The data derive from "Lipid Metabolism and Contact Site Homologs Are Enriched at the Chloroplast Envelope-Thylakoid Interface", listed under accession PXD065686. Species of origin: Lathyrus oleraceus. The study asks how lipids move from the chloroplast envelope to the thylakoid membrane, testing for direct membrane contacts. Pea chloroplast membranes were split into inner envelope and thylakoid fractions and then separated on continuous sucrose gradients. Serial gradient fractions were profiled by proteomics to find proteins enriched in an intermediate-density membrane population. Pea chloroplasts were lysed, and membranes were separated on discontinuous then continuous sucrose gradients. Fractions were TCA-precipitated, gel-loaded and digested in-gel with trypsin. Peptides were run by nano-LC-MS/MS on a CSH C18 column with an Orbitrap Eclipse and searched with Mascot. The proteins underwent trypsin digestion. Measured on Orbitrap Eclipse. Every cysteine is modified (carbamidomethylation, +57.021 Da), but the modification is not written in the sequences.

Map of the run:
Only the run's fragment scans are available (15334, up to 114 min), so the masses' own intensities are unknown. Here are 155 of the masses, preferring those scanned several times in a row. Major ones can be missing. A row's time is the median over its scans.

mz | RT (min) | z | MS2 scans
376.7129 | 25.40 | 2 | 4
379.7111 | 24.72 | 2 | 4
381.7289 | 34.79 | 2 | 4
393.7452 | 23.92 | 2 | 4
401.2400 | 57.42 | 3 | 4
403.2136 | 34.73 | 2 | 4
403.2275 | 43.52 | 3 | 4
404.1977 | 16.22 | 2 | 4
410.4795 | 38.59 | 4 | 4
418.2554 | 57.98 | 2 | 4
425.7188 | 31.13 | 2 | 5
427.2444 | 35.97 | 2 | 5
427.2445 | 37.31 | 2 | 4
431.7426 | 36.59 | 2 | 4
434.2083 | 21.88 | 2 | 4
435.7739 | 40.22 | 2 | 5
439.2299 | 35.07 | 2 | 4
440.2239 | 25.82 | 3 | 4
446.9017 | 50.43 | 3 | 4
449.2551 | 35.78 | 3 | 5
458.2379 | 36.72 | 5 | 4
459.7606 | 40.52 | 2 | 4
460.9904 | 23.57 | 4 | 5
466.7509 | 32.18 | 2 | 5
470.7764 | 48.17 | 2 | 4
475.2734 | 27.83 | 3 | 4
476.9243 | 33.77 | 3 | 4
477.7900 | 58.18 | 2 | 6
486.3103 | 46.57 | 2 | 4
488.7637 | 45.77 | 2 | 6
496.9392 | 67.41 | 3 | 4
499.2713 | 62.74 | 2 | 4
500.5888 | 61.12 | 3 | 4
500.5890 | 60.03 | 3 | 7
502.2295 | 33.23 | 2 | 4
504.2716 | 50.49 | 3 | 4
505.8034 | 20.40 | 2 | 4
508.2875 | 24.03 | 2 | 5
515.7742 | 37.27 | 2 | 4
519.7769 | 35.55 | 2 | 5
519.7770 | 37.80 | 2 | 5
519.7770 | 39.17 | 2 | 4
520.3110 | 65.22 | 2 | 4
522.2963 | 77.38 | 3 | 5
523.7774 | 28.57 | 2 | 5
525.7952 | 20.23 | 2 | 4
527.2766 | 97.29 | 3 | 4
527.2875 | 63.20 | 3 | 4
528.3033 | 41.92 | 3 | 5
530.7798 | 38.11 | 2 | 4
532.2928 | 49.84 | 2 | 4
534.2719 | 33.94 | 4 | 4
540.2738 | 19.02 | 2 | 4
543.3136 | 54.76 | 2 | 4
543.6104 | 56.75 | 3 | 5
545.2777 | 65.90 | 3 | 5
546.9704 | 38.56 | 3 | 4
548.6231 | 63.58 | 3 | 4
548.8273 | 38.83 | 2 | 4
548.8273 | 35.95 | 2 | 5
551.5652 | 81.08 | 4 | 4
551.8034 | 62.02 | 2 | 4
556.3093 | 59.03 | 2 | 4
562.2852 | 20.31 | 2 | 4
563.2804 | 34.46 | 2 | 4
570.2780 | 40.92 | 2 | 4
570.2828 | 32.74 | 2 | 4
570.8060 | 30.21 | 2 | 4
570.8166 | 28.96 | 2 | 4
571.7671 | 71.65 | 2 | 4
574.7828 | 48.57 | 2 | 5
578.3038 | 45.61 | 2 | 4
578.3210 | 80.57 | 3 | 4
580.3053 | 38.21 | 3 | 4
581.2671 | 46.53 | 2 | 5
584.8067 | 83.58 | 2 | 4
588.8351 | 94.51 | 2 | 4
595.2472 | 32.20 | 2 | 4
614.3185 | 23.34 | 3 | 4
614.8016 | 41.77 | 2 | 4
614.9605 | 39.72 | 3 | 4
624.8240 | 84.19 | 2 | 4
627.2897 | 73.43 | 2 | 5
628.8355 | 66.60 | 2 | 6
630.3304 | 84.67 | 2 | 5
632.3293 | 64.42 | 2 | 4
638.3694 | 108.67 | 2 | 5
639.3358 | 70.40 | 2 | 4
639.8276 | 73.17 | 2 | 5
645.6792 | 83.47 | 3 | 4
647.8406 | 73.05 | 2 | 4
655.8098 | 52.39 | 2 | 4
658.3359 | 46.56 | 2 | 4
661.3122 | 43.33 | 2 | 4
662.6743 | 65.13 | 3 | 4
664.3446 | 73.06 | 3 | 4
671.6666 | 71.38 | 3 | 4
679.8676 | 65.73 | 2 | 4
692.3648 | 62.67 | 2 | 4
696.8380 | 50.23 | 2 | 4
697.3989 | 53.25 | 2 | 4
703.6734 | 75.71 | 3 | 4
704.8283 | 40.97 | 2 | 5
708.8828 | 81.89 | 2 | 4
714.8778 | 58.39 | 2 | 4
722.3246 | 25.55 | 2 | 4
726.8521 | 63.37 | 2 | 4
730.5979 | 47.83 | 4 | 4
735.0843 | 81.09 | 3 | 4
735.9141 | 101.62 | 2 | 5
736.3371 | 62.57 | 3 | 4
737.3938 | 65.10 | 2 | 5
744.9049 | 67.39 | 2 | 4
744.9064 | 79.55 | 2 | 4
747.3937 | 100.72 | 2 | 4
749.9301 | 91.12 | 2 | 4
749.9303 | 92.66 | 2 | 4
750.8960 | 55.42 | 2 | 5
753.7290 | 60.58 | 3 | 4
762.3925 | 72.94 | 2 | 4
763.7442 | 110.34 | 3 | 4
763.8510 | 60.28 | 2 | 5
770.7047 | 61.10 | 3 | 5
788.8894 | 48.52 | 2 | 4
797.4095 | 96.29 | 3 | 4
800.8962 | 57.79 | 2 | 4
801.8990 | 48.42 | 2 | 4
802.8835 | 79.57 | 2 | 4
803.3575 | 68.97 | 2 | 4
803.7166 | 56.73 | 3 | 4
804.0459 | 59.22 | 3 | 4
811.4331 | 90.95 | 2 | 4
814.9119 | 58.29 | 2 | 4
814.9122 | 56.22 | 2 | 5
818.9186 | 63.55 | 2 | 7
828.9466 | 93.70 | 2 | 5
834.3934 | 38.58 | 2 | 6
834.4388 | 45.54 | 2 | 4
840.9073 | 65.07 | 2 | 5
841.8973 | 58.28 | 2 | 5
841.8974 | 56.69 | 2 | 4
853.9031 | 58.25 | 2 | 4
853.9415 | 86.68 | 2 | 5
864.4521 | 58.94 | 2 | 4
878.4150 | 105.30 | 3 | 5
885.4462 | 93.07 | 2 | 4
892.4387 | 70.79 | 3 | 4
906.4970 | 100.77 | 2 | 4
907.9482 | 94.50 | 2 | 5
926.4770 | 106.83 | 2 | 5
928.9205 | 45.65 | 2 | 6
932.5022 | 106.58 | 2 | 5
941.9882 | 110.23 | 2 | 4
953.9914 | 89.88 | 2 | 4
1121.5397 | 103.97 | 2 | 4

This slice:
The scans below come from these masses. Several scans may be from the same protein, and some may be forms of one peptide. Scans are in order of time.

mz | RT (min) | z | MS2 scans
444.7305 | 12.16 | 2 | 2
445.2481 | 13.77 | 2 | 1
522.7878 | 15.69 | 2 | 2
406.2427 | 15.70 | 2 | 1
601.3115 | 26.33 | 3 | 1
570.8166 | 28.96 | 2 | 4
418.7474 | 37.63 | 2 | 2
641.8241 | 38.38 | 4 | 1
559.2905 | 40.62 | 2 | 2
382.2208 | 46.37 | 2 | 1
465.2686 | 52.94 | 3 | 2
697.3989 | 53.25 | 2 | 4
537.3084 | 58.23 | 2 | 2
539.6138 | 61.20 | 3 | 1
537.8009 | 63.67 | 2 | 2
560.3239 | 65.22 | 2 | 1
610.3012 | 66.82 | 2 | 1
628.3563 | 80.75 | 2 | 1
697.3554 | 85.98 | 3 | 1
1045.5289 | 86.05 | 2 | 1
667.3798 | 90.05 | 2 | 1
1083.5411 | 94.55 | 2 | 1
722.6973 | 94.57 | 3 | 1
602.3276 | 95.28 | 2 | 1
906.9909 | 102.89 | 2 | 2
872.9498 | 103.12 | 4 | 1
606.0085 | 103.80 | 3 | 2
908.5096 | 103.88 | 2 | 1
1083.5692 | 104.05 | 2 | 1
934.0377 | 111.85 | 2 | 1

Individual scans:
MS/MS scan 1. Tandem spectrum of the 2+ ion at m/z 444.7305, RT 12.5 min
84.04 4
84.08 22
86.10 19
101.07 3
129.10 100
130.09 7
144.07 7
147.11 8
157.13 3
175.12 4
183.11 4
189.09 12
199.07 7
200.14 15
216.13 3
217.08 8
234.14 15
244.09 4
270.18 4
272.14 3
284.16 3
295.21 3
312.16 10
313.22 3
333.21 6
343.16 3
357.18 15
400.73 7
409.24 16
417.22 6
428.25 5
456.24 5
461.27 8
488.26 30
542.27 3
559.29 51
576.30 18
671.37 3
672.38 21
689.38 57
Peak identities: {"84.04": "immonium Q-NH3", "86.10": "immonium L/I", "101.07": "immonium Q", "175.12": "y1", "189.09": "a2", "199.07": "b2-H2O", "217.08": "b2", "272.14": "y2-NH3", "312.16": "b3-H2O", "417.22": "y3", "488.26": "y4", "542.27": "y5-NH3", "559.29": "y5", "672.38": "y6"}
Proposed peptides:
- DTLAAQNR | 0.99
Another precursor seems to contribute: AKLDQVSK, 2+, precursor 444.76. Ions: y1 147.11, b2 200.14, y2 234.14, b3 313.22, y3 333.21, b4 428.25, y4 461.27, y5 576.30, y6 689.38

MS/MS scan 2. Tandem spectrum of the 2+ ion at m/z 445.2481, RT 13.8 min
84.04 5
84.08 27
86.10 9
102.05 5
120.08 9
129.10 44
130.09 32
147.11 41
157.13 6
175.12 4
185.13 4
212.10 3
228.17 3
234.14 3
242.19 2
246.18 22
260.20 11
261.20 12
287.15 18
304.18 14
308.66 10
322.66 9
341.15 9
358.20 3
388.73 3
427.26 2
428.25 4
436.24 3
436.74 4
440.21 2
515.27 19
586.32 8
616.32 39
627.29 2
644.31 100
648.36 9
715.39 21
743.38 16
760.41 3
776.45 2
Peak identities: {"84.04": "immonium E-H2O", "84.08": "immonium K-NH3", "102.05": "immonium E", "120.08": "immonium F", "129.10": "y1-H2O", "130.09": "y1-NH3", "147.11": "y1", "212.10": "int PN", "228.17": "y2-H2O", "246.18": "y2", "287.15": "b2-NH3", "304.18": "b2", "322.66": "b5^2", "341.15": "int PNE", "358.20": "y3-NH3", "436.24": "prec-H2O^2", "436.74": "prec-NH3^2", "440.21": "int PNEV", "515.27": "b4", "586.32": "y5", "616.32": "a5", "627.29": "b5-NH3", "644.31": "b5", "715.39": "a6", "743.38": "b6"}
Proposed peptides:
- FRPNEVK | 0.98

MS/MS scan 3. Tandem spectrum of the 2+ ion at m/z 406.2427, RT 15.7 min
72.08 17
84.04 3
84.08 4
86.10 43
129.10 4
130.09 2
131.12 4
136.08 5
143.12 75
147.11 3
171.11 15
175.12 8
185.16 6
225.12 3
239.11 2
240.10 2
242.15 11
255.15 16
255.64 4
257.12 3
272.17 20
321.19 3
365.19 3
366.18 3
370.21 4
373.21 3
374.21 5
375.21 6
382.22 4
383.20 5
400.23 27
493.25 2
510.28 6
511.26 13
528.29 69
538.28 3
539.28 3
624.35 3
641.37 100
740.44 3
Peak identities: {"72.08": "immonium V", "84.04": "immonium Q-NH3", "86.10": "immonium L/I", "143.12": "a2", "171.11": "b2", "175.12": "y1", "242.15": "int IQ", "255.15": "y2-NH3", "257.12": "int QQ", "272.17": "y2", "321.19": "y5^2", "370.21": "int IQQ", "382.22": "y3-H2O", "383.20": "y3-NH3", "400.23": "y3", "510.28": "y4-H2O", "511.26": "y4-NH3", "528.29": "y4", "624.35": "y5-NH3", "641.37": "y5", "740.44": "y6"}
Proposed peptides:
- AVIQQPR | 0.99

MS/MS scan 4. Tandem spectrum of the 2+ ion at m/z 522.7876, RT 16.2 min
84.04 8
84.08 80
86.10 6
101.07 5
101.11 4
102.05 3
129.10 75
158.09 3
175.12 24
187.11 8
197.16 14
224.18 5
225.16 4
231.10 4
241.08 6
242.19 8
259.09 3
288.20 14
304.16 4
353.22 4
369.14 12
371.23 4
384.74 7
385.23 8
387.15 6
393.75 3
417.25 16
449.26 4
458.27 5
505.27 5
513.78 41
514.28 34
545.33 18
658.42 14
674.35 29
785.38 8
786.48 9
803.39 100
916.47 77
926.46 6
Peak identities: {"84.04": "immonium E-H2O", "84.08": "immonium K-NH3", "86.10": "immonium L/I", "101.07": "immonium Q", "101.11": "a1", "102.05": "immonium E", "158.09": "y1-NH3", "175.12": "y1", "224.18": "b2-H2O", "225.16": "b2-NH3", "231.10": "int EE-CO", "241.08": "int EE-H2O", "242.19": "b2", "259.09": "int EE", "304.16": "y2", "353.22": "b3-H2O", "369.14": "int EEQ-H2O", "371.23": "b3", "387.15": "int EEQ", "417.25": "y3", "513.78": "prec-H2O^2", "514.28": "prec-NH3^2", "674.35": "y5", "785.38": "y6-H2O", "803.39": "y6", "916.47": "y7"}
Proposed peptides:
- KLEEQLER | 0.99

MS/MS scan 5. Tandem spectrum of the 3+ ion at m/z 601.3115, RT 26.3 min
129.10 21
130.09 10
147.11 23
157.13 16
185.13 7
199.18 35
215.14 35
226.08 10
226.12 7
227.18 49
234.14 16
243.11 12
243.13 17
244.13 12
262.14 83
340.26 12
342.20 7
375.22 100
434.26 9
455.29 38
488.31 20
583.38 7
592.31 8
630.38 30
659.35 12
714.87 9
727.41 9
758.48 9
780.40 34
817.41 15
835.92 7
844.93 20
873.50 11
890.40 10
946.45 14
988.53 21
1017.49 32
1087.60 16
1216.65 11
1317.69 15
Peak identities: {"129.10": "y1-H2O", "130.09": "y1-NH3", "147.11": "y1", "215.14": "a2", "234.14": "y2", "243.13": "b2", "434.26": "y4", "630.38": "y6", "659.35": "y12^2", "714.87": "y13-NH3^2", "758.48": "y7", "780.40": "y14^2", "835.92": "y15-H2O^2", "844.93": "y15^2", "873.50": "y8", "988.53": "y9", "1087.60": "y10", "1216.65": "y11", "1317.69": "y12"}
Proposed peptides:
- IENQTEVDDKPVTVSK | 0.99

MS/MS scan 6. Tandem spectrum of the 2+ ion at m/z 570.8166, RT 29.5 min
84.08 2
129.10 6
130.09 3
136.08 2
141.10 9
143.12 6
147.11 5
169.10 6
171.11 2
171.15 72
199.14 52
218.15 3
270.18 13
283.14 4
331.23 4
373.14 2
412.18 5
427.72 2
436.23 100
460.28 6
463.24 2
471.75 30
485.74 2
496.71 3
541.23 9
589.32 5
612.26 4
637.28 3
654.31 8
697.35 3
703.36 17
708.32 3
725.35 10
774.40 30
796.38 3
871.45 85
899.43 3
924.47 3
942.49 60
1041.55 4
Peak identities: {"84.08": "immonium K-NH3", "129.10": "y1-H2O", "130.09": "y1-NH3", "141.10": "int AP-CO", "143.12": "int VA-CO", "147.11": "y1", "169.10": "int AP", "171.11": "int VA", "171.15": "a2", "199.14": "b2", "218.15": "y2", "270.18": "b3", "283.14": "int PAN", "331.23": "y3", "373.14": "int NEE", "412.18": "int PANE", "427.72": "y8-NH3^2", "436.23": "y8^2", "460.28": "y4", "463.24": "y9-NH3^2", "471.75": "y9^2", "541.23": "int PANEE", "589.32": "y5", "654.31": "int PANEEL", "703.36": "y6", "774.40": "y7", "871.45": "y8", "924.47": "y9-H2O", "942.49": "y9", "1041.55": "y10"}
Proposed peptides:
- VVAPANEELAK | 0.99

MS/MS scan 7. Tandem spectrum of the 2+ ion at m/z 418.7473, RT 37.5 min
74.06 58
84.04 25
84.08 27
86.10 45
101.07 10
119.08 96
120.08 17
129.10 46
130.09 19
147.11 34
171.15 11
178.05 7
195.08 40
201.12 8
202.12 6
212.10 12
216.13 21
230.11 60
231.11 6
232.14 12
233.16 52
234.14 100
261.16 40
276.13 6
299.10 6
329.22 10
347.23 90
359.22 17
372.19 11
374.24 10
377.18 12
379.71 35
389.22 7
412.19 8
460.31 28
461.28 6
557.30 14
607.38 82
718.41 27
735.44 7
Peak identities: {"74.06": "a1", "84.04": "immonium Q-NH3", "84.08": "immonium K-NH3", "86.10": "immonium L/I", "101.07": "immonium Q", "120.08": "immonium F", "129.10": "y1-H2O", "130.09": "y1-NH3", "147.11": "y1", "201.12": "int LS", "202.12": "a2", "212.10": "b2-H2O", "216.13": "y2-H2O", "230.11": "b2", "233.16": "int FI-CO", "234.14": "y2", "261.16": "int FI", "276.13": "int QF", "329.22": "y3-H2O", "347.23": "y3", "359.22": "y6-H2O^2", "374.24": "int FIL", "377.18": "b3", "389.22": "int QFI", "460.31": "y4", "461.28": "int FILS", "607.38": "y5", "718.41": "y6-NH3", "735.44": "y6"}
Proposed peptides:
- TQFILSK | 0.99

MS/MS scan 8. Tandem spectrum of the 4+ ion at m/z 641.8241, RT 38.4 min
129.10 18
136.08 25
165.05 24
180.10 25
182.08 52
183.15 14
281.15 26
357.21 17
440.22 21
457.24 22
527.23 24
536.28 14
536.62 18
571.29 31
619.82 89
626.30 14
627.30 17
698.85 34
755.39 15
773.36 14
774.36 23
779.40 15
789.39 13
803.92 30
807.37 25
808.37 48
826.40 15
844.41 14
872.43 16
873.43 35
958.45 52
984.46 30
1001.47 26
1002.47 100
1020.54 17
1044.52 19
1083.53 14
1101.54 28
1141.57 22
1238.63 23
Peak identities: {"129.10": "y1-H2O", "357.21": "b3", "536.28": "y15^3", "536.62": "y15^3 M+1", "571.29": "y10^2", "619.82": "y11^2", "698.85": "y13^2", "755.39": "y14^2", "803.92": "y15^2", "826.40": "b8-H2O", "844.41": "b8", "958.45": "b9", "1044.52": "y9", "1141.57": "y10", "1238.63": "y11"}
Proposed peptides:
- KVEPESSSNPLSAPPPKEDVAEEK | 0.90

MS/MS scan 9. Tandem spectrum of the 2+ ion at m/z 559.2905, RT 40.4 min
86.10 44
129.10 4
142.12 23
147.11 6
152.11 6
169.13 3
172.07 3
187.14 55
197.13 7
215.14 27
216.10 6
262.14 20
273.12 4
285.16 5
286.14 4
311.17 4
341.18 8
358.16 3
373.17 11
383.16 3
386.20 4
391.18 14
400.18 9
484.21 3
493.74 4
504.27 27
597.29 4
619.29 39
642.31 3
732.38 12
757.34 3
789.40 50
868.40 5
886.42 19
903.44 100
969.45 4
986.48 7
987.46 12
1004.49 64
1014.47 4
Peak identities: {"86.10": "immonium L/I", "129.10": "y1-H2O", "147.11": "y1", "172.07": "int NG", "187.14": "a2", "197.13": "b2-H2O", "215.14": "b2", "216.10": "int TN", "262.14": "y2", "273.12": "int TNG", "285.16": "int NGL", "286.14": "int GLD", "311.17": "b3-H2O", "358.16": "int DLE", "373.17": "y3-H2O", "386.20": "b4", "391.18": "y3", "400.18": "int NGLD", "493.74": "y9-H2O^2", "504.27": "y4", "597.29": "b6-NH3", "619.29": "y5", "732.38": "y6", "789.40": "y7", "886.42": "y8-NH3", "903.44": "y8", "986.48": "y9-H2O", "987.46": "y9-NH3", "1004.49": "y9"}
Proposed peptides:
- ITNGLDLEDK | 0.99

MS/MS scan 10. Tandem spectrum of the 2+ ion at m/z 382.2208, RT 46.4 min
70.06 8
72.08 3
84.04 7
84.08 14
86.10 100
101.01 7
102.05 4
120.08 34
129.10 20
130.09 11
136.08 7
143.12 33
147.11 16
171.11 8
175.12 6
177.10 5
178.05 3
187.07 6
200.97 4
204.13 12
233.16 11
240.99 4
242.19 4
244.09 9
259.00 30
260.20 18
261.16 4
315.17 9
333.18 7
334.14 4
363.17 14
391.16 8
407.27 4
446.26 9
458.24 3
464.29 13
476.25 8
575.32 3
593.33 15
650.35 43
Peak identities: {"84.04": "immonium E-H2O", "84.08": "immonium K-NH3", "86.10": "immonium L/I", "102.05": "immonium E", "120.08": "immonium F", "129.10": "y1-H2O", "130.09": "y1-NH3", "143.12": "a2", "147.11": "y1", "171.11": "b2", "187.07": "int GE", "233.16": "int FL-CO", "242.19": "y2-H2O", "244.09": "int GEG", "260.20": "y2", "261.16": "int FL", "334.14": "int EGF", "391.16": "int GEGF", "407.27": "y3", "464.29": "y4", "575.32": "y5-H2O", "593.33": "y5", "650.35": "y6"}
Proposed peptides:
- LGEGFLK | 0.98

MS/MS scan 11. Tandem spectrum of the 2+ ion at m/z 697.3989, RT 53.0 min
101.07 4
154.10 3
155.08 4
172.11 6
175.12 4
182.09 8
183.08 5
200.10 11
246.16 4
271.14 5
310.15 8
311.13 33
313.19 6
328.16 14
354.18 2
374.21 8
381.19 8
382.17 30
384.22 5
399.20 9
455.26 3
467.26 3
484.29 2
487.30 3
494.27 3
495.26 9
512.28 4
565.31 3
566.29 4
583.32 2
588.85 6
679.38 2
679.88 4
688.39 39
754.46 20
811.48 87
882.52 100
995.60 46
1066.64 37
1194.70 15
Peak identities: {"101.07": "a1", "155.08": "int GP", "172.11": "a2", "175.12": "y1", "182.09": "b2-H2O", "183.08": "b2-NH3", "200.10": "b2", "246.16": "y2", "271.14": "int AQA", "310.15": "b3-H2O", "311.13": "b3-NH3", "313.19": "int QAL", "328.16": "b3", "374.21": "y3", "381.19": "b4-H2O", "382.17": "b4-NH3", "384.22": "int AQAL", "399.20": "b4", "484.29": "a5", "487.30": "y4", "494.27": "b5-H2O", "495.26": "b5-NH3", "512.28": "b5", "565.31": "b6-H2O", "566.29": "b6-NH3", "583.32": "b6", "688.39": "prec-H2O^2", "754.46": "y7", "811.48": "y8", "882.52": "y9", "995.60": "y10", "1066.64": "y11", "1194.70": "y12"}
Proposed peptides:
- QAQALAGGPLIQAR | 0.99

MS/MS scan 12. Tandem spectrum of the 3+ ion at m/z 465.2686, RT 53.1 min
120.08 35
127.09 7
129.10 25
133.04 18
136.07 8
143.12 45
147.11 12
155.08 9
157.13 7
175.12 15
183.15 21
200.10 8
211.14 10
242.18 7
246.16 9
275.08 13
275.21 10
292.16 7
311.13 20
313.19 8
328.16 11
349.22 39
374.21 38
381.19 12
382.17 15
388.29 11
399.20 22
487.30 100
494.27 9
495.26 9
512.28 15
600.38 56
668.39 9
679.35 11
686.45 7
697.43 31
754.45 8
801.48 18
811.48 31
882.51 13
Same neutral mass as scan 11, in a different charge state and at about the same time. The peaks in common include that scan's b5, y1, y2, y3, y4, y7, y8 and y9.
Peak identities: {"127.09": "int GP-CO", "155.08": "int GP", "175.12": "y1", "183.15": "int PL-CO", "200.10": "b2", "211.14": "int PL", "246.16": "y2", "311.13": "b3-NH3", "313.19": "int QAL", "328.16": "b3", "349.22": "y6^2", "374.21": "y3", "381.19": "b4-H2O", "382.17": "b4-NH3", "399.20": "b4", "487.30": "y4", "494.27": "b5-H2O", "495.26": "b5-NH3", "512.28": "b5", "600.38": "y5", "679.35": "b8-H2O", "697.43": "y6", "754.45": "y7", "811.48": "y8", "882.51": "y9"}
Proposed peptides:
- QAQALAGGPLIQAR | 0.99

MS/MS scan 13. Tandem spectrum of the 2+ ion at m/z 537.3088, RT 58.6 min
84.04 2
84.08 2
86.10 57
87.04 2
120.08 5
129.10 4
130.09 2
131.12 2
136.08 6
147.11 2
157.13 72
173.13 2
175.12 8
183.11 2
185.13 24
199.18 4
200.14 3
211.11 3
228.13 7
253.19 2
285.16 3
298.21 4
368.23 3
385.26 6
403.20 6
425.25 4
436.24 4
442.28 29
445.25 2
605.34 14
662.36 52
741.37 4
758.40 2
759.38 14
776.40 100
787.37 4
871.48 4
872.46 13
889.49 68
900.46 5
Peak identities: {"86.10": "immonium L/I", "136.08": "immonium Y", "157.13": "a2", "175.12": "y1", "185.13": "b2", "200.14": "int IN-CO", "228.13": "int IN", "285.16": "int ING", "298.21": "b3", "368.23": "y3-NH3", "385.26": "y3", "425.25": "y4-NH3", "442.28": "y4", "445.25": "y8^2", "605.34": "y5", "662.36": "y6", "759.38": "y7-NH3", "776.40": "y7", "872.46": "y8-NH3", "889.49": "y8"}
Proposed peptides:
- AIINGYGPLR | 0.99

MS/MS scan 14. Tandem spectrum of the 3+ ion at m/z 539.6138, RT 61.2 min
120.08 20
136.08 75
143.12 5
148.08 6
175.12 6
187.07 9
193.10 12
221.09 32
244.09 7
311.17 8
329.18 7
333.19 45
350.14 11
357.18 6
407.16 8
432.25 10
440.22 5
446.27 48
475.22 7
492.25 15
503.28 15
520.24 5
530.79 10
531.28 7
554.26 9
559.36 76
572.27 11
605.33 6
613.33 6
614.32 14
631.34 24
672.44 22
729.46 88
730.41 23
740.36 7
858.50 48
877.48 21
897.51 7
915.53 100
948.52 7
Peak identities: {"120.08": "immonium F", "187.07": "b2", "329.18": "a4", "357.18": "b4", "432.25": "y4", "440.22": "b5-H2O", "503.28": "y5", "554.26": "b7-H2O", "572.27": "b7", "613.33": "y6-H2O", "614.32": "y6-NH3", "631.34": "y6", "730.41": "y7", "740.36": "b9", "877.48": "y8", "948.52": "y9"}
Proposed peptides:
- EGAVTGGPAFVQAVGEK | 0.99
Another precursor seems to contribute: YGEGLLLGTR, 2+, precursor 539.80. Ions: y1 175.12, b2 221.09, y3 333.19, b3 350.14, b4 407.16, y4 446.27, b5 520.24, y5 559.36, y6 672.44, y7 729.46, y8 858.50, y9 915.53

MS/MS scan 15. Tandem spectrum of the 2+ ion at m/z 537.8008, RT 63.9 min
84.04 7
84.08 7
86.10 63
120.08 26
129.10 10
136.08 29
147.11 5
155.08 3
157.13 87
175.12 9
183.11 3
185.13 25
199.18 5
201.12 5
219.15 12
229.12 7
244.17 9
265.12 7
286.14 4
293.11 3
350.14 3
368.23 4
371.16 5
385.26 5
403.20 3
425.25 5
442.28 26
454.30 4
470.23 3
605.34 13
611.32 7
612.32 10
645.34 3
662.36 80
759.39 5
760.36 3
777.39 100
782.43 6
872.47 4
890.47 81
Against scan 13, the neutral mass is about 0.98 Da heavier. The peaks in common include that scan's b2, y1, y3, y4, y5 and y6. Shifted by that mass: scan 13's y7 to 777.39, y8 to 890.47.
Peak identities: {"86.10": "immonium L/I", "136.08": "immonium Y", "155.08": "int GP", "157.13": "a2", "175.12": "y1", "185.13": "b2", "201.12": "int IN(deam)-CO", "229.12": "int IN(deam)", "286.14": "int IN(deam)G", "368.23": "y3-NH3", "385.26": "y3", "425.25": "y4-NH3", "442.28": "y4", "605.34": "y5", "645.34": "y6-NH3", "662.36": "y6", "760.36": "y7-NH3", "777.39": "y7", "890.47": "y8"}
Proposed peptides:
- AIIN(deam)GYGPLR | 0.99

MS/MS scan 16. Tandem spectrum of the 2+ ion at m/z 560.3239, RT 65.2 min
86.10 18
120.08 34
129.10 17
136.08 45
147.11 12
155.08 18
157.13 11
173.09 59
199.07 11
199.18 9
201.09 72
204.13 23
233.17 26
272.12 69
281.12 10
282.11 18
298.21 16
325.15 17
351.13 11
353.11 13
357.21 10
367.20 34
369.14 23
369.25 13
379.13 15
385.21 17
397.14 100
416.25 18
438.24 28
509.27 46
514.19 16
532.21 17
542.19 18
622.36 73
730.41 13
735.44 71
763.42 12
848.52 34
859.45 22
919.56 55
Peak identities: {"86.10": "immonium L/I", "129.10": "y1-H2O", "136.08": "immonium Y", "147.11": "y1", "173.09": "a2", "201.09": "b2", "204.13": "y2", "272.12": "b3", "298.21": "int ALL", "357.21": "a4", "367.20": "y3", "369.25": "int LIAA", "385.21": "b4", "416.25": "y8-NH3^2", "438.24": "y4", "509.27": "y5", "622.36": "y6", "735.44": "y7", "848.52": "y8", "919.56": "y9"}
Proposed peptides:
- AEALLIAAYGK | 0.99

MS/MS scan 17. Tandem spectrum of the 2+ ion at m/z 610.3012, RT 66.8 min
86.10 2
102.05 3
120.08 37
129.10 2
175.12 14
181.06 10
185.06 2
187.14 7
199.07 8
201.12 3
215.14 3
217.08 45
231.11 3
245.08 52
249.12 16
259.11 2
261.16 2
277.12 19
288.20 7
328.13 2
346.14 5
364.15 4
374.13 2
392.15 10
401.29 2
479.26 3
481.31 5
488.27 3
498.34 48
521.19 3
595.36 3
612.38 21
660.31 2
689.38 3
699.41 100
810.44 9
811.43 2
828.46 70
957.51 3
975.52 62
Peak identities: {"86.10": "immonium L/I", "102.05": "immonium E", "120.08": "immonium F", "175.12": "y1", "217.08": "a2", "245.08": "b2", "249.12": "int EF-CO", "259.11": "int EF-H2O", "277.12": "int EF", "288.20": "y2", "364.15": "a3", "374.13": "b3-H2O", "392.15": "b3", "401.29": "y3", "479.26": "y8-H2O^2", "481.31": "y4-NH3", "488.27": "y8^2", "498.34": "y4", "521.19": "b4", "595.36": "y5-NH3", "612.38": "y5", "699.41": "y6", "810.44": "y7-H2O", "811.43": "y7-NH3", "828.46": "y7", "957.51": "y8-H2O", "975.52": "y8"}
Proposed peptides:
- DEFESNPLLR | 0.99

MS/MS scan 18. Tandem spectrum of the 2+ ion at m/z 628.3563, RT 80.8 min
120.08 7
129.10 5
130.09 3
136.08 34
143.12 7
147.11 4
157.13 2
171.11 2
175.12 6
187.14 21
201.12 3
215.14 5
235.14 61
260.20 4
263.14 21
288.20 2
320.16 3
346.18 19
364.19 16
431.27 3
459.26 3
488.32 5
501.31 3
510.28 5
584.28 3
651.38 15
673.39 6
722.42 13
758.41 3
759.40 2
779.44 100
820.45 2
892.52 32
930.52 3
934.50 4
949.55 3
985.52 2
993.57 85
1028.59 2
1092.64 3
Peak identities: {"136.08": "immonium Y", "143.12": "int IG-CO", "171.11": "int IG", "175.12": "y1", "187.14": "int TI-CO", "201.12": "int VT", "215.14": "int TI", "235.14": "a2", "263.14": "b2", "288.20": "y2", "346.18": "b3-H2O", "364.19": "b3", "459.26": "b4-H2O", "488.32": "y4", "651.38": "y5", "722.42": "y6", "779.44": "y7", "892.52": "y8", "993.57": "y9", "1092.64": "y10"}
Proposed peptides:
- YVTIGAYSLLR | 0.99

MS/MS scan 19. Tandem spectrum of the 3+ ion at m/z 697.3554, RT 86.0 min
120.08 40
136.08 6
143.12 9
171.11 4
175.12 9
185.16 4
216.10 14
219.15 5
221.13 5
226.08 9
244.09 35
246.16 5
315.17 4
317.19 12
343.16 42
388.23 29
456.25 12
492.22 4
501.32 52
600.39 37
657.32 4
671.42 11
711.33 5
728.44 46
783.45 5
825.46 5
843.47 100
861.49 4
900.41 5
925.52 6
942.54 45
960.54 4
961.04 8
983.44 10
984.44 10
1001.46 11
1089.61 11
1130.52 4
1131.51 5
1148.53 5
Peak identities: {"120.08": "immonium F", "143.12": "int AV-CO", "171.11": "int AV", "175.12": "y1", "216.10": "a2", "226.08": "b2-H2O", "244.09": "b2", "246.16": "y2", "315.17": "a3", "317.19": "y3", "343.16": "b3", "388.23": "y4", "456.25": "b4", "501.32": "y5", "600.39": "y6", "657.32": "b6", "671.42": "y7", "711.33": "b7-NH3", "728.44": "y8", "825.46": "y9-H2O", "843.47": "y9", "900.41": "b9", "942.54": "y10", "983.44": "b10-H2O", "984.44": "b10-H2O M+1", "1001.46": "b10", "1089.61": "y11", "1130.52": "b11-H2O", "1131.51": "b11-H2O M+1", "1148.53": "b11"}
Proposed peptides:
- NEVLSNAGDTFVDGAVIAAAR | 0.99

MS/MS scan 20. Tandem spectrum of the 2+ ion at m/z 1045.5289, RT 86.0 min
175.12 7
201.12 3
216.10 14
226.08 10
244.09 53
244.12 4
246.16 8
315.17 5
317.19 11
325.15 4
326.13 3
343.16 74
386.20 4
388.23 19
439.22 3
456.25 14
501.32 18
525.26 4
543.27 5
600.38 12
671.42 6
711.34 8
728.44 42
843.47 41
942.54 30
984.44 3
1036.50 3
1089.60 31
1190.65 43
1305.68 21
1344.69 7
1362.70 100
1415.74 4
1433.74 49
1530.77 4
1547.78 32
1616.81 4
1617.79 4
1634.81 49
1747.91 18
Same neutral mass as scan 19, at another charge and at about the same time. Recurring here: that scan's y4, y5, y6, y7, y8, y9, y10 and y11.
Peak identities: {"175.12": "y1", "201.12": "int LS", "216.10": "a2", "226.08": "b2-H2O", "244.09": "b2", "246.16": "y2", "315.17": "a3", "317.19": "y3", "325.15": "b3-H2O", "326.13": "b3-NH3", "343.16": "b3", "386.20": "int LSNA", "388.23": "y4", "439.22": "b4-NH3", "456.25": "b4", "501.32": "y5", "525.26": "b5-H2O", "543.27": "b5", "600.38": "y6", "671.42": "y7", "711.34": "b7-NH3", "728.44": "y8", "843.47": "y9", "942.54": "y10", "1089.60": "y11", "1190.65": "y12", "1305.68": "y13", "1344.69": "y14-H2O", "1362.70": "y14", "1415.74": "y15-H2O", "1433.74": "y15", "1530.77": "y16-NH3", "1547.78": "y16", "1616.81": "y17-H2O", "1617.79": "y17-NH3", "1634.81": "y17", "1747.91": "y18"}
Proposed peptides:
- NEVLSNAGDTFVDGAVIAAAR | 0.99

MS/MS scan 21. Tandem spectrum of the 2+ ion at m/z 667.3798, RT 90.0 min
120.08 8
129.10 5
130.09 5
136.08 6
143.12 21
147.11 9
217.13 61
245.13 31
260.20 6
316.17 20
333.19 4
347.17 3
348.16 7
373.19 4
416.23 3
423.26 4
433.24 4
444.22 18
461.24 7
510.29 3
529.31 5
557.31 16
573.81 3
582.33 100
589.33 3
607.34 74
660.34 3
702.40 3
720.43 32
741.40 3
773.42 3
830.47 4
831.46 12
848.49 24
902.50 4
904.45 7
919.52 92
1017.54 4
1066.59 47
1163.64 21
Peak identities: {"120.08": "immonium F", "129.10": "y1-H2O", "130.09": "y1-NH3", "136.08": "immonium Y", "143.12": "a2", "147.11": "y1", "217.13": "int PF-CO", "245.13": "int PF", "260.20": "y2", "316.17": "int PFA", "347.17": "int FAQ", "348.16": "int PSY", "416.23": "y7-NH3^2", "423.26": "y3", "444.22": "int PFAQ", "461.24": "int LPSY", "510.29": "y4", "557.31": "int PFAQL", "573.81": "y10-NH3^2", "582.33": "y10^2", "589.33": "y5-H2O", "607.34": "y5", "720.43": "y6", "830.47": "y7-H2O", "831.46": "y7-NH3", "848.49": "y7", "902.50": "y8-NH3", "919.52": "y8", "1066.59": "y9", "1163.64": "y10"}
Proposed peptides:
- GIPFAQLPSYLK | 0.99

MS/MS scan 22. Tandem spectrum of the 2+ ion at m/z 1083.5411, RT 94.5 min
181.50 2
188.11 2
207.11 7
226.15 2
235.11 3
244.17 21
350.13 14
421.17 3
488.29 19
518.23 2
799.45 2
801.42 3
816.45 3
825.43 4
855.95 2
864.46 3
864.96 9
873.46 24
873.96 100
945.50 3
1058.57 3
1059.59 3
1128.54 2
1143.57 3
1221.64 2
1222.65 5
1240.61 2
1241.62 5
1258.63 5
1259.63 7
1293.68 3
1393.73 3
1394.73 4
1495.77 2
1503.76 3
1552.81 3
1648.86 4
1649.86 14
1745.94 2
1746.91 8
Peak identities: {"207.11": "a2", "226.15": "y2-H2O", "235.11": "b2", "244.17": "y2", "350.13": "b3", "421.17": "b4", "488.29": "y4", "518.23": "b5", "816.45": "y7", "864.46": "y16-H2O^2", "873.46": "y16^2", "945.50": "y8", "1393.73": "y12", "1394.73": "y12 M+1", "1648.86": "y15"}
Proposed peptides:
- SFDAPPGTTAYIEQSIPFPK | 0.99

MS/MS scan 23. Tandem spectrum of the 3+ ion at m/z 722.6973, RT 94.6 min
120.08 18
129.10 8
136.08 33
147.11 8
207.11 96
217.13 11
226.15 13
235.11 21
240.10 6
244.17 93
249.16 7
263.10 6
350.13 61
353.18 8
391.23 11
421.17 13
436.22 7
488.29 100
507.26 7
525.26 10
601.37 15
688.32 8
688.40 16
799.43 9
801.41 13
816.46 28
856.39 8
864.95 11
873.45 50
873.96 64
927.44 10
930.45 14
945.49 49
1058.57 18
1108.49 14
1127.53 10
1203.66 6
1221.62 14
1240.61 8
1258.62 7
The same neutral mass as scan 22, at another charge and at about the same time. Shared peaks include scan 22's b2, b3, b4, y2, y4, y7 and y16^2.
Peak identities: {"120.08": "immonium F", "129.10": "y1-H2O", "136.08": "immonium Y", "147.11": "y1", "207.11": "a2", "226.15": "y2-H2O", "235.11": "b2", "244.17": "y2", "263.10": "int FD", "350.13": "b3", "353.18": "int PPGT", "391.23": "y3", "421.17": "b4", "488.29": "y4", "525.26": "int PPGTTA", "601.37": "y5", "688.40": "y6", "799.43": "y7-NH3", "816.46": "y7", "856.39": "b9-H2O", "864.95": "y16-NH3^2", "873.45": "y16^2", "873.96": "y16^2 M+1", "1108.49": "b11"}
Proposed peptides:
- SFDAPPGTTAYIEQSIPFPK | 0.99

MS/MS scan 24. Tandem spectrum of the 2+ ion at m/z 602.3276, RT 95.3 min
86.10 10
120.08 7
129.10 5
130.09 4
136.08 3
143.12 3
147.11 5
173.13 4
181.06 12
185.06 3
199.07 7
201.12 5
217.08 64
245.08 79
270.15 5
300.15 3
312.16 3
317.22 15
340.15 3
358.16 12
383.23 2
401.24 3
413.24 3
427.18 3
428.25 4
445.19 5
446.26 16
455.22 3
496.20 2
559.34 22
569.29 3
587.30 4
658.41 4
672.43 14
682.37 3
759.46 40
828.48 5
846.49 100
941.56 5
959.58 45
Peak identities: {"86.10": "immonium L/I", "129.10": "y1-H2O", "130.09": "y1-NH3", "147.11": "y1", "173.13": "int LS-CO", "201.12": "int LS", "217.08": "a2", "245.08": "b2", "300.15": "int IEG", "317.22": "y3", "340.15": "b3-H2O", "358.16": "b3", "401.24": "int LSSI", "413.24": "int IIEG", "427.18": "b4-H2O", "428.25": "y4-H2O", "445.19": "b4", "446.26": "y4", "559.34": "y5", "672.43": "y6", "759.46": "y7", "828.48": "y8-H2O", "846.49": "y8", "941.56": "y9-H2O", "959.58": "y9"}
Proposed peptides:
- DELSSIIEGLK | 0.99

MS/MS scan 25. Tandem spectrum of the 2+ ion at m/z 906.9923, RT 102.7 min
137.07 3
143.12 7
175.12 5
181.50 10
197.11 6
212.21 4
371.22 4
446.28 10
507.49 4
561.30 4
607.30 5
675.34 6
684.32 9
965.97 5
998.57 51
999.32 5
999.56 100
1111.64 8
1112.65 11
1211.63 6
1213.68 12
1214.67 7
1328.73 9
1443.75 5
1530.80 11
Peak identities: {"143.12": "a2", "175.12": "y1", "371.22": "b4", "446.28": "y4", "561.30": "y5", "675.34": "y6", "684.32": "b7-H2O", "998.57": "y9", "1111.64": "y10"}
Proposed peptides:
- GLLSDN(deam)TLPLLNDSALR | 0.30
- GLLSDNTLPLLN(deam)DSALR | 0.25
- anything else | 0.45
The doubt is over which residue is modified.

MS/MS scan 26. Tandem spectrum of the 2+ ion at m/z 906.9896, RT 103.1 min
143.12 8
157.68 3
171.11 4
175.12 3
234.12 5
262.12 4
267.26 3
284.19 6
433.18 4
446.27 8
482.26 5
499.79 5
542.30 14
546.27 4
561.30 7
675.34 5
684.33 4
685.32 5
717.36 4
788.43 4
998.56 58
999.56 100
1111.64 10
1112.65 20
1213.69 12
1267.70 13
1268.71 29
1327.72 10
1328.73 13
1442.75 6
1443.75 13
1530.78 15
Peak identities: {"143.12": "a2", "171.11": "b2", "175.12": "y1", "284.19": "b3", "446.27": "y4", "499.79": "y9^2", "561.30": "y5", "675.34": "y6", "788.43": "y7", "998.56": "y9", "1111.64": "y10", "1327.72": "y12", "1328.73": "y12 M+1", "1442.75": "y13"}
Proposed peptides:
- GLLSDN(deam)TLPLLNDSALR | 0.40
- anything else | 0.60

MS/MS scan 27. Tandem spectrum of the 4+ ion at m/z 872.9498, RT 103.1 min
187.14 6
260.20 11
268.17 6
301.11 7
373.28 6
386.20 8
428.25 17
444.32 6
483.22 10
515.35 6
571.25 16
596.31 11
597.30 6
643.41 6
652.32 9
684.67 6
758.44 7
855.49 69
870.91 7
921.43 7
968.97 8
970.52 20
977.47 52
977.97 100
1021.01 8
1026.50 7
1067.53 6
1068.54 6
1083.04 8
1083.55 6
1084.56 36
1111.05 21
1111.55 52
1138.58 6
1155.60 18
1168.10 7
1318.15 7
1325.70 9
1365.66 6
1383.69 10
Peak identities: {"187.14": "y3^2", "260.20": "y2", "268.17": "int PLG", "301.11": "int AND", "373.28": "y3", "386.20": "b4", "428.25": "y8^2", "444.32": "y4", "483.22": "int PDQAA", "515.35": "y5", "571.25": "int PGGPFD", "596.31": "b6-H2O", "643.41": "y6", "758.44": "y7", "855.49": "y8", "968.97": "b18-NH3^2", "970.52": "y9", "977.47": "b18^2", "977.97": "b18^2 M+1", "1067.53": "y10-NH3", "1068.54": "y10-NH3 M+1", "1084.56": "y10", "1111.05": "b21^2", "1111.55": "b21^2 M+1", "1138.58": "y11-NH3", "1155.60": "y11", "1325.70": "y13", "1365.66": "b12-H2O", "1383.69": "b12"}
Proposed peptides:
- ITNGLDLEDKFHPGGPFDPLGLANDPDQAAILK | 0.90

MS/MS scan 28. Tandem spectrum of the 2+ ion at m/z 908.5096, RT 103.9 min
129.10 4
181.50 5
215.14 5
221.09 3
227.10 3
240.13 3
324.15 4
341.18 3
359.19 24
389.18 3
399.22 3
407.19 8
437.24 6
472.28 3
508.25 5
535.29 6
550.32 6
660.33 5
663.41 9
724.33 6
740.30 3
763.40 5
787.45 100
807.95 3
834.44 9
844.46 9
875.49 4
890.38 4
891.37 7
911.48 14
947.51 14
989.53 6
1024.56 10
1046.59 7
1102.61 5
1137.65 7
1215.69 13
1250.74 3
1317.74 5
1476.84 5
Peak identities: {"129.10": "y1-H2O", "215.14": "a2", "227.10": "int PE", "324.15": "int PPE", "341.18": "y3-H2O", "359.19": "y3", "437.24": "b4", "472.28": "y4", "550.32": "int PPELI", "663.41": "int PPELIL", "787.45": "y14^2", "911.48": "y8", "1024.56": "y9", "1137.65": "y10", "1250.74": "y11", "1476.84": "y13"}
Proposed peptides:
- EIPPELILPDNILPDK | 0.99

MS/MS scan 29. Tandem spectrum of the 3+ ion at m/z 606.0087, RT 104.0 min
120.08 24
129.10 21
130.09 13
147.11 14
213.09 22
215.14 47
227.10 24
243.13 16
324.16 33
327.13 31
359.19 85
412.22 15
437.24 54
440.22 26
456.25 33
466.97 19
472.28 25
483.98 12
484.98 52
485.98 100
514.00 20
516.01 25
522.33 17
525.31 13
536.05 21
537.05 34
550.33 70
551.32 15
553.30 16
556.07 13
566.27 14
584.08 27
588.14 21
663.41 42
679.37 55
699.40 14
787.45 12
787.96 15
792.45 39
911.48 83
Same neutral mass as scan 28, at another charge and at about the same time. Shared peaks include that scan's b4, y3, y4, y8 and y14^2.
Peak identities: {"129.10": "y1-H2O", "130.09": "y1-NH3", "147.11": "y1", "213.09": "int PD", "215.14": "a2", "227.10": "int PE", "243.13": "b2", "324.16": "int PPE", "327.13": "int PDN", "359.19": "y3", "437.24": "b4", "440.22": "int LPDN", "456.25": "y8^2", "472.28": "y4", "550.33": "int PPELI", "553.30": "int PDNIL", "663.41": "int PPELIL", "679.37": "b6", "699.40": "y6", "787.45": "y14^2", "787.96": "y14^2 M+1", "792.45": "b7", "911.48": "y8"}
Proposed peptides:
- EIPPELILPDNILPDK | 0.99

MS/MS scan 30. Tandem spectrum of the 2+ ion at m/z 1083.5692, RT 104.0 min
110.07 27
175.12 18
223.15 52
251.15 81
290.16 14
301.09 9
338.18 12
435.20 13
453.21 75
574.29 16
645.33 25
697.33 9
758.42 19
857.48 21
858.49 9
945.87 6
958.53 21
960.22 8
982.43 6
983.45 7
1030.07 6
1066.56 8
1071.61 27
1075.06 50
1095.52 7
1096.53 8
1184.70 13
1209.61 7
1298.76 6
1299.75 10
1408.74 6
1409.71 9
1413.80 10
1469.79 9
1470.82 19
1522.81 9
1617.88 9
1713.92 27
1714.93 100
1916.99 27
Peak identities: {"110.07": "immonium H", "175.12": "y1", "223.15": "a2", "251.15": "b2", "338.18": "b3", "435.20": "b4-H2O", "453.21": "b4", "574.29": "y5", "645.33": "y6", "697.33": "b6", "758.42": "y7", "857.48": "y8", "958.53": "y9", "982.43": "b9", "1071.61": "y10", "1075.06": "prec-NH3^2", "1095.52": "b10", "1096.53": "b10 M+1", "1184.70": "y11", "1298.76": "y12", "1469.79": "y14", "1713.92": "y16"}
Proposed peptides:
- HLSDPFGNNLLTVIAGNVER | 0.99

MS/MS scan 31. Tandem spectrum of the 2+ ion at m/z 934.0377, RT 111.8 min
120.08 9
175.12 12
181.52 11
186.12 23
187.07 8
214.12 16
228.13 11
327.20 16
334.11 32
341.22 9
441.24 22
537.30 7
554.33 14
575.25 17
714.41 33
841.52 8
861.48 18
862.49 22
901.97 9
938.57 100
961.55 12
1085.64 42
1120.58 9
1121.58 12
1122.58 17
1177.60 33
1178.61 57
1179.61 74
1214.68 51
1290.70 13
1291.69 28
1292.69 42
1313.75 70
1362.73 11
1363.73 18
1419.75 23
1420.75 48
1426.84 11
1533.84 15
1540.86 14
Peak identities: {"120.08": "immonium F", "175.12": "y1", "186.12": "a2", "214.12": "b2", "228.13": "int LN", "327.20": "b3", "341.22": "int LNI", "441.24": "b4", "537.30": "b5-NH3", "554.33": "b5", "841.52": "y7", "938.57": "y8", "1085.64": "y9", "1214.68": "y10", "1313.75": "y11", "1426.84": "y12", "1540.86": "y13"}
Proposed peptides:
- NVLNIVEFPPTEIILR | 0.99

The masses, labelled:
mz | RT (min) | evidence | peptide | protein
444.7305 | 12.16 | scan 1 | DTLAAQNR | Variant 2, ABC transporter G member 7 (A0A9D5AB04)
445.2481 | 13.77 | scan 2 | FRPNEVK | Omega-6 fatty acid desaturase (A0A9D4X867)
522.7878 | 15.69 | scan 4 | KLEEQLER | Remorin (A0A9D4WFA4)
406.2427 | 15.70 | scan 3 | AVIQQPR | ATP-dependent Clp protease proteolytic subunit (A0A9D5AWC5)
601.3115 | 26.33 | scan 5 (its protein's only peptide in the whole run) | IENQTEVDDKPVTVSK | methionine--tRNA ligase (A0A9D4WFJ1) (rests on one peptide)
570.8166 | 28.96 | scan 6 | VVAPANEELAK | Chlorophyll a-b binding protein, chloroplastic (A0A9D5GXR9)
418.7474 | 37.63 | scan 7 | TQFILSK | rpl16
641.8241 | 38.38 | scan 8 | KVEPESSSNPLSAPPPKEDVAEEK | Remorin (A0A9D4WFA4)
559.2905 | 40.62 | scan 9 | ITNGLDLEDK | Chlorophyll a-b binding protein, chloroplastic (A0A9D5GXR9)
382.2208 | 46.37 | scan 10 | LGEGFLK | Strictosidine synthase conserved region domain-containing protein (A0A9D5GY75)
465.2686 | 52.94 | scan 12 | QAQALAGGPLIQAR | SAM domain-containing protein (A0A9D4WM32)
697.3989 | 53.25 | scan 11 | QAQALAGGPLIQAR | SAM domain-containing protein (A0A9D4WM32)
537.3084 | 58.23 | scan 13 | AIINGYGPLR | Omega-6 fatty acid desaturase (A0A9D4X867)
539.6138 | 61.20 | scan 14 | EGAVTGGPAFVQAVGEK | TPM domain-containing protein (A0A9D4WBK9)
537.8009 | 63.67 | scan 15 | AIIN(deam)GYGPLR | Omega-6 fatty acid desaturase (A0A9D4X867)
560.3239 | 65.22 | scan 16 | AEALLIAAYGK | Holliday junction resolvase moc1 (A0A9D4WZ27)
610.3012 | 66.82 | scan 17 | DEFESNPLLR | Omega-6 fatty acid desaturase (A0A9D4X867)
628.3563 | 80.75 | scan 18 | YVTIGAYSLLR | Gamma carbonic anhydrase-like 2 (A0A9D4VIZ5)
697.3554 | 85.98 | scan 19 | NEVLSNAGDTFVDGAVIAAAR | Protein PLASTID TRANSCRIPTIONALLY ACTIVE 14 (A0A9D5BM73)
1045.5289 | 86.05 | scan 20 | NEVLSNAGDTFVDGAVIAAAR | Protein PLASTID TRANSCRIPTIONALLY ACTIVE 14 (A0A9D5BM73)
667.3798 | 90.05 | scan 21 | GIPFAQLPSYLK | Protein clt2 (A0A9D5ADW5)
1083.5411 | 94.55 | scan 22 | SFDAPPGTTAYIEQSIPFPK | Holliday junction resolvase moc1 (A0A9D4WZ27)
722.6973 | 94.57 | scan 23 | SFDAPPGTTAYIEQSIPFPK | Holliday junction resolvase moc1 (A0A9D4WZ27)
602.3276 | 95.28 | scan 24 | DELSSIIEGLK | Cyanobacterial aminoacyl-tRNA synthetase CAAD domain-containing protein (A0A9D4YDW2)
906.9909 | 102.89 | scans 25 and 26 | GLLSDN(deam)TLPLLNDSALR (only a guess) | SAM domain-containing protein (A0A9D4WM32), if the peptide is right
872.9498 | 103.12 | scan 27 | ITNGLDLEDKFHPGGPFDPLGLANDPDQAAILK | Chlorophyll a-b binding protein, chloroplastic (A0A9D5GXR9)
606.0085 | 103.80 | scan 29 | EIPPELILPDNILPDK | Gamma carbonic anhydrase 2 (A0A9D4WJY9)
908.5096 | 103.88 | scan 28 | EIPPELILPDNILPDK | Gamma carbonic anhydrase 2 (A0A9D4WJY9)
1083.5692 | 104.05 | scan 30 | HLSDPFGNNLLTVIAGNVER | Chlorophyll a-b binding protein, chloroplastic (A0A9D5GXR9)
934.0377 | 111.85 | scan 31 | NVLNIVEFPPTEIILR | Tyrosine/serine/threonine protein phosphatase (A0A9D4XCS0)

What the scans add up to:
- Scans 2, 13, 15 and 17: 3 peptides of Omega-6 fatty acid desaturase (KIW84_040250, A0A9D4X867). These scans cover residues 327-336, 338-347 and 365-371 of its 545 residues.
- Scans 4 and 8: 2 peptides of Remorin (KIW84_065390, A0A9D4WFA4). These scans cover residues 9-32 and 133-140 of its 199 residues.
- Scans 6, 9, 27 and 30: 4 peptides of Chlorophyll a-b binding protein, chloroplastic (KIW84_013191, A0A9D5GXR9). These scans cover residues 59-69, 198-230 and 265-284 of its 288 residues.
- Scans 16, 22 and 23: 2 peptides of Holliday junction resolvase moc1 (KIW84_056715, A0A9D4WZ27). These scans cover residues 153-172 and 247-257 of its 275 residues.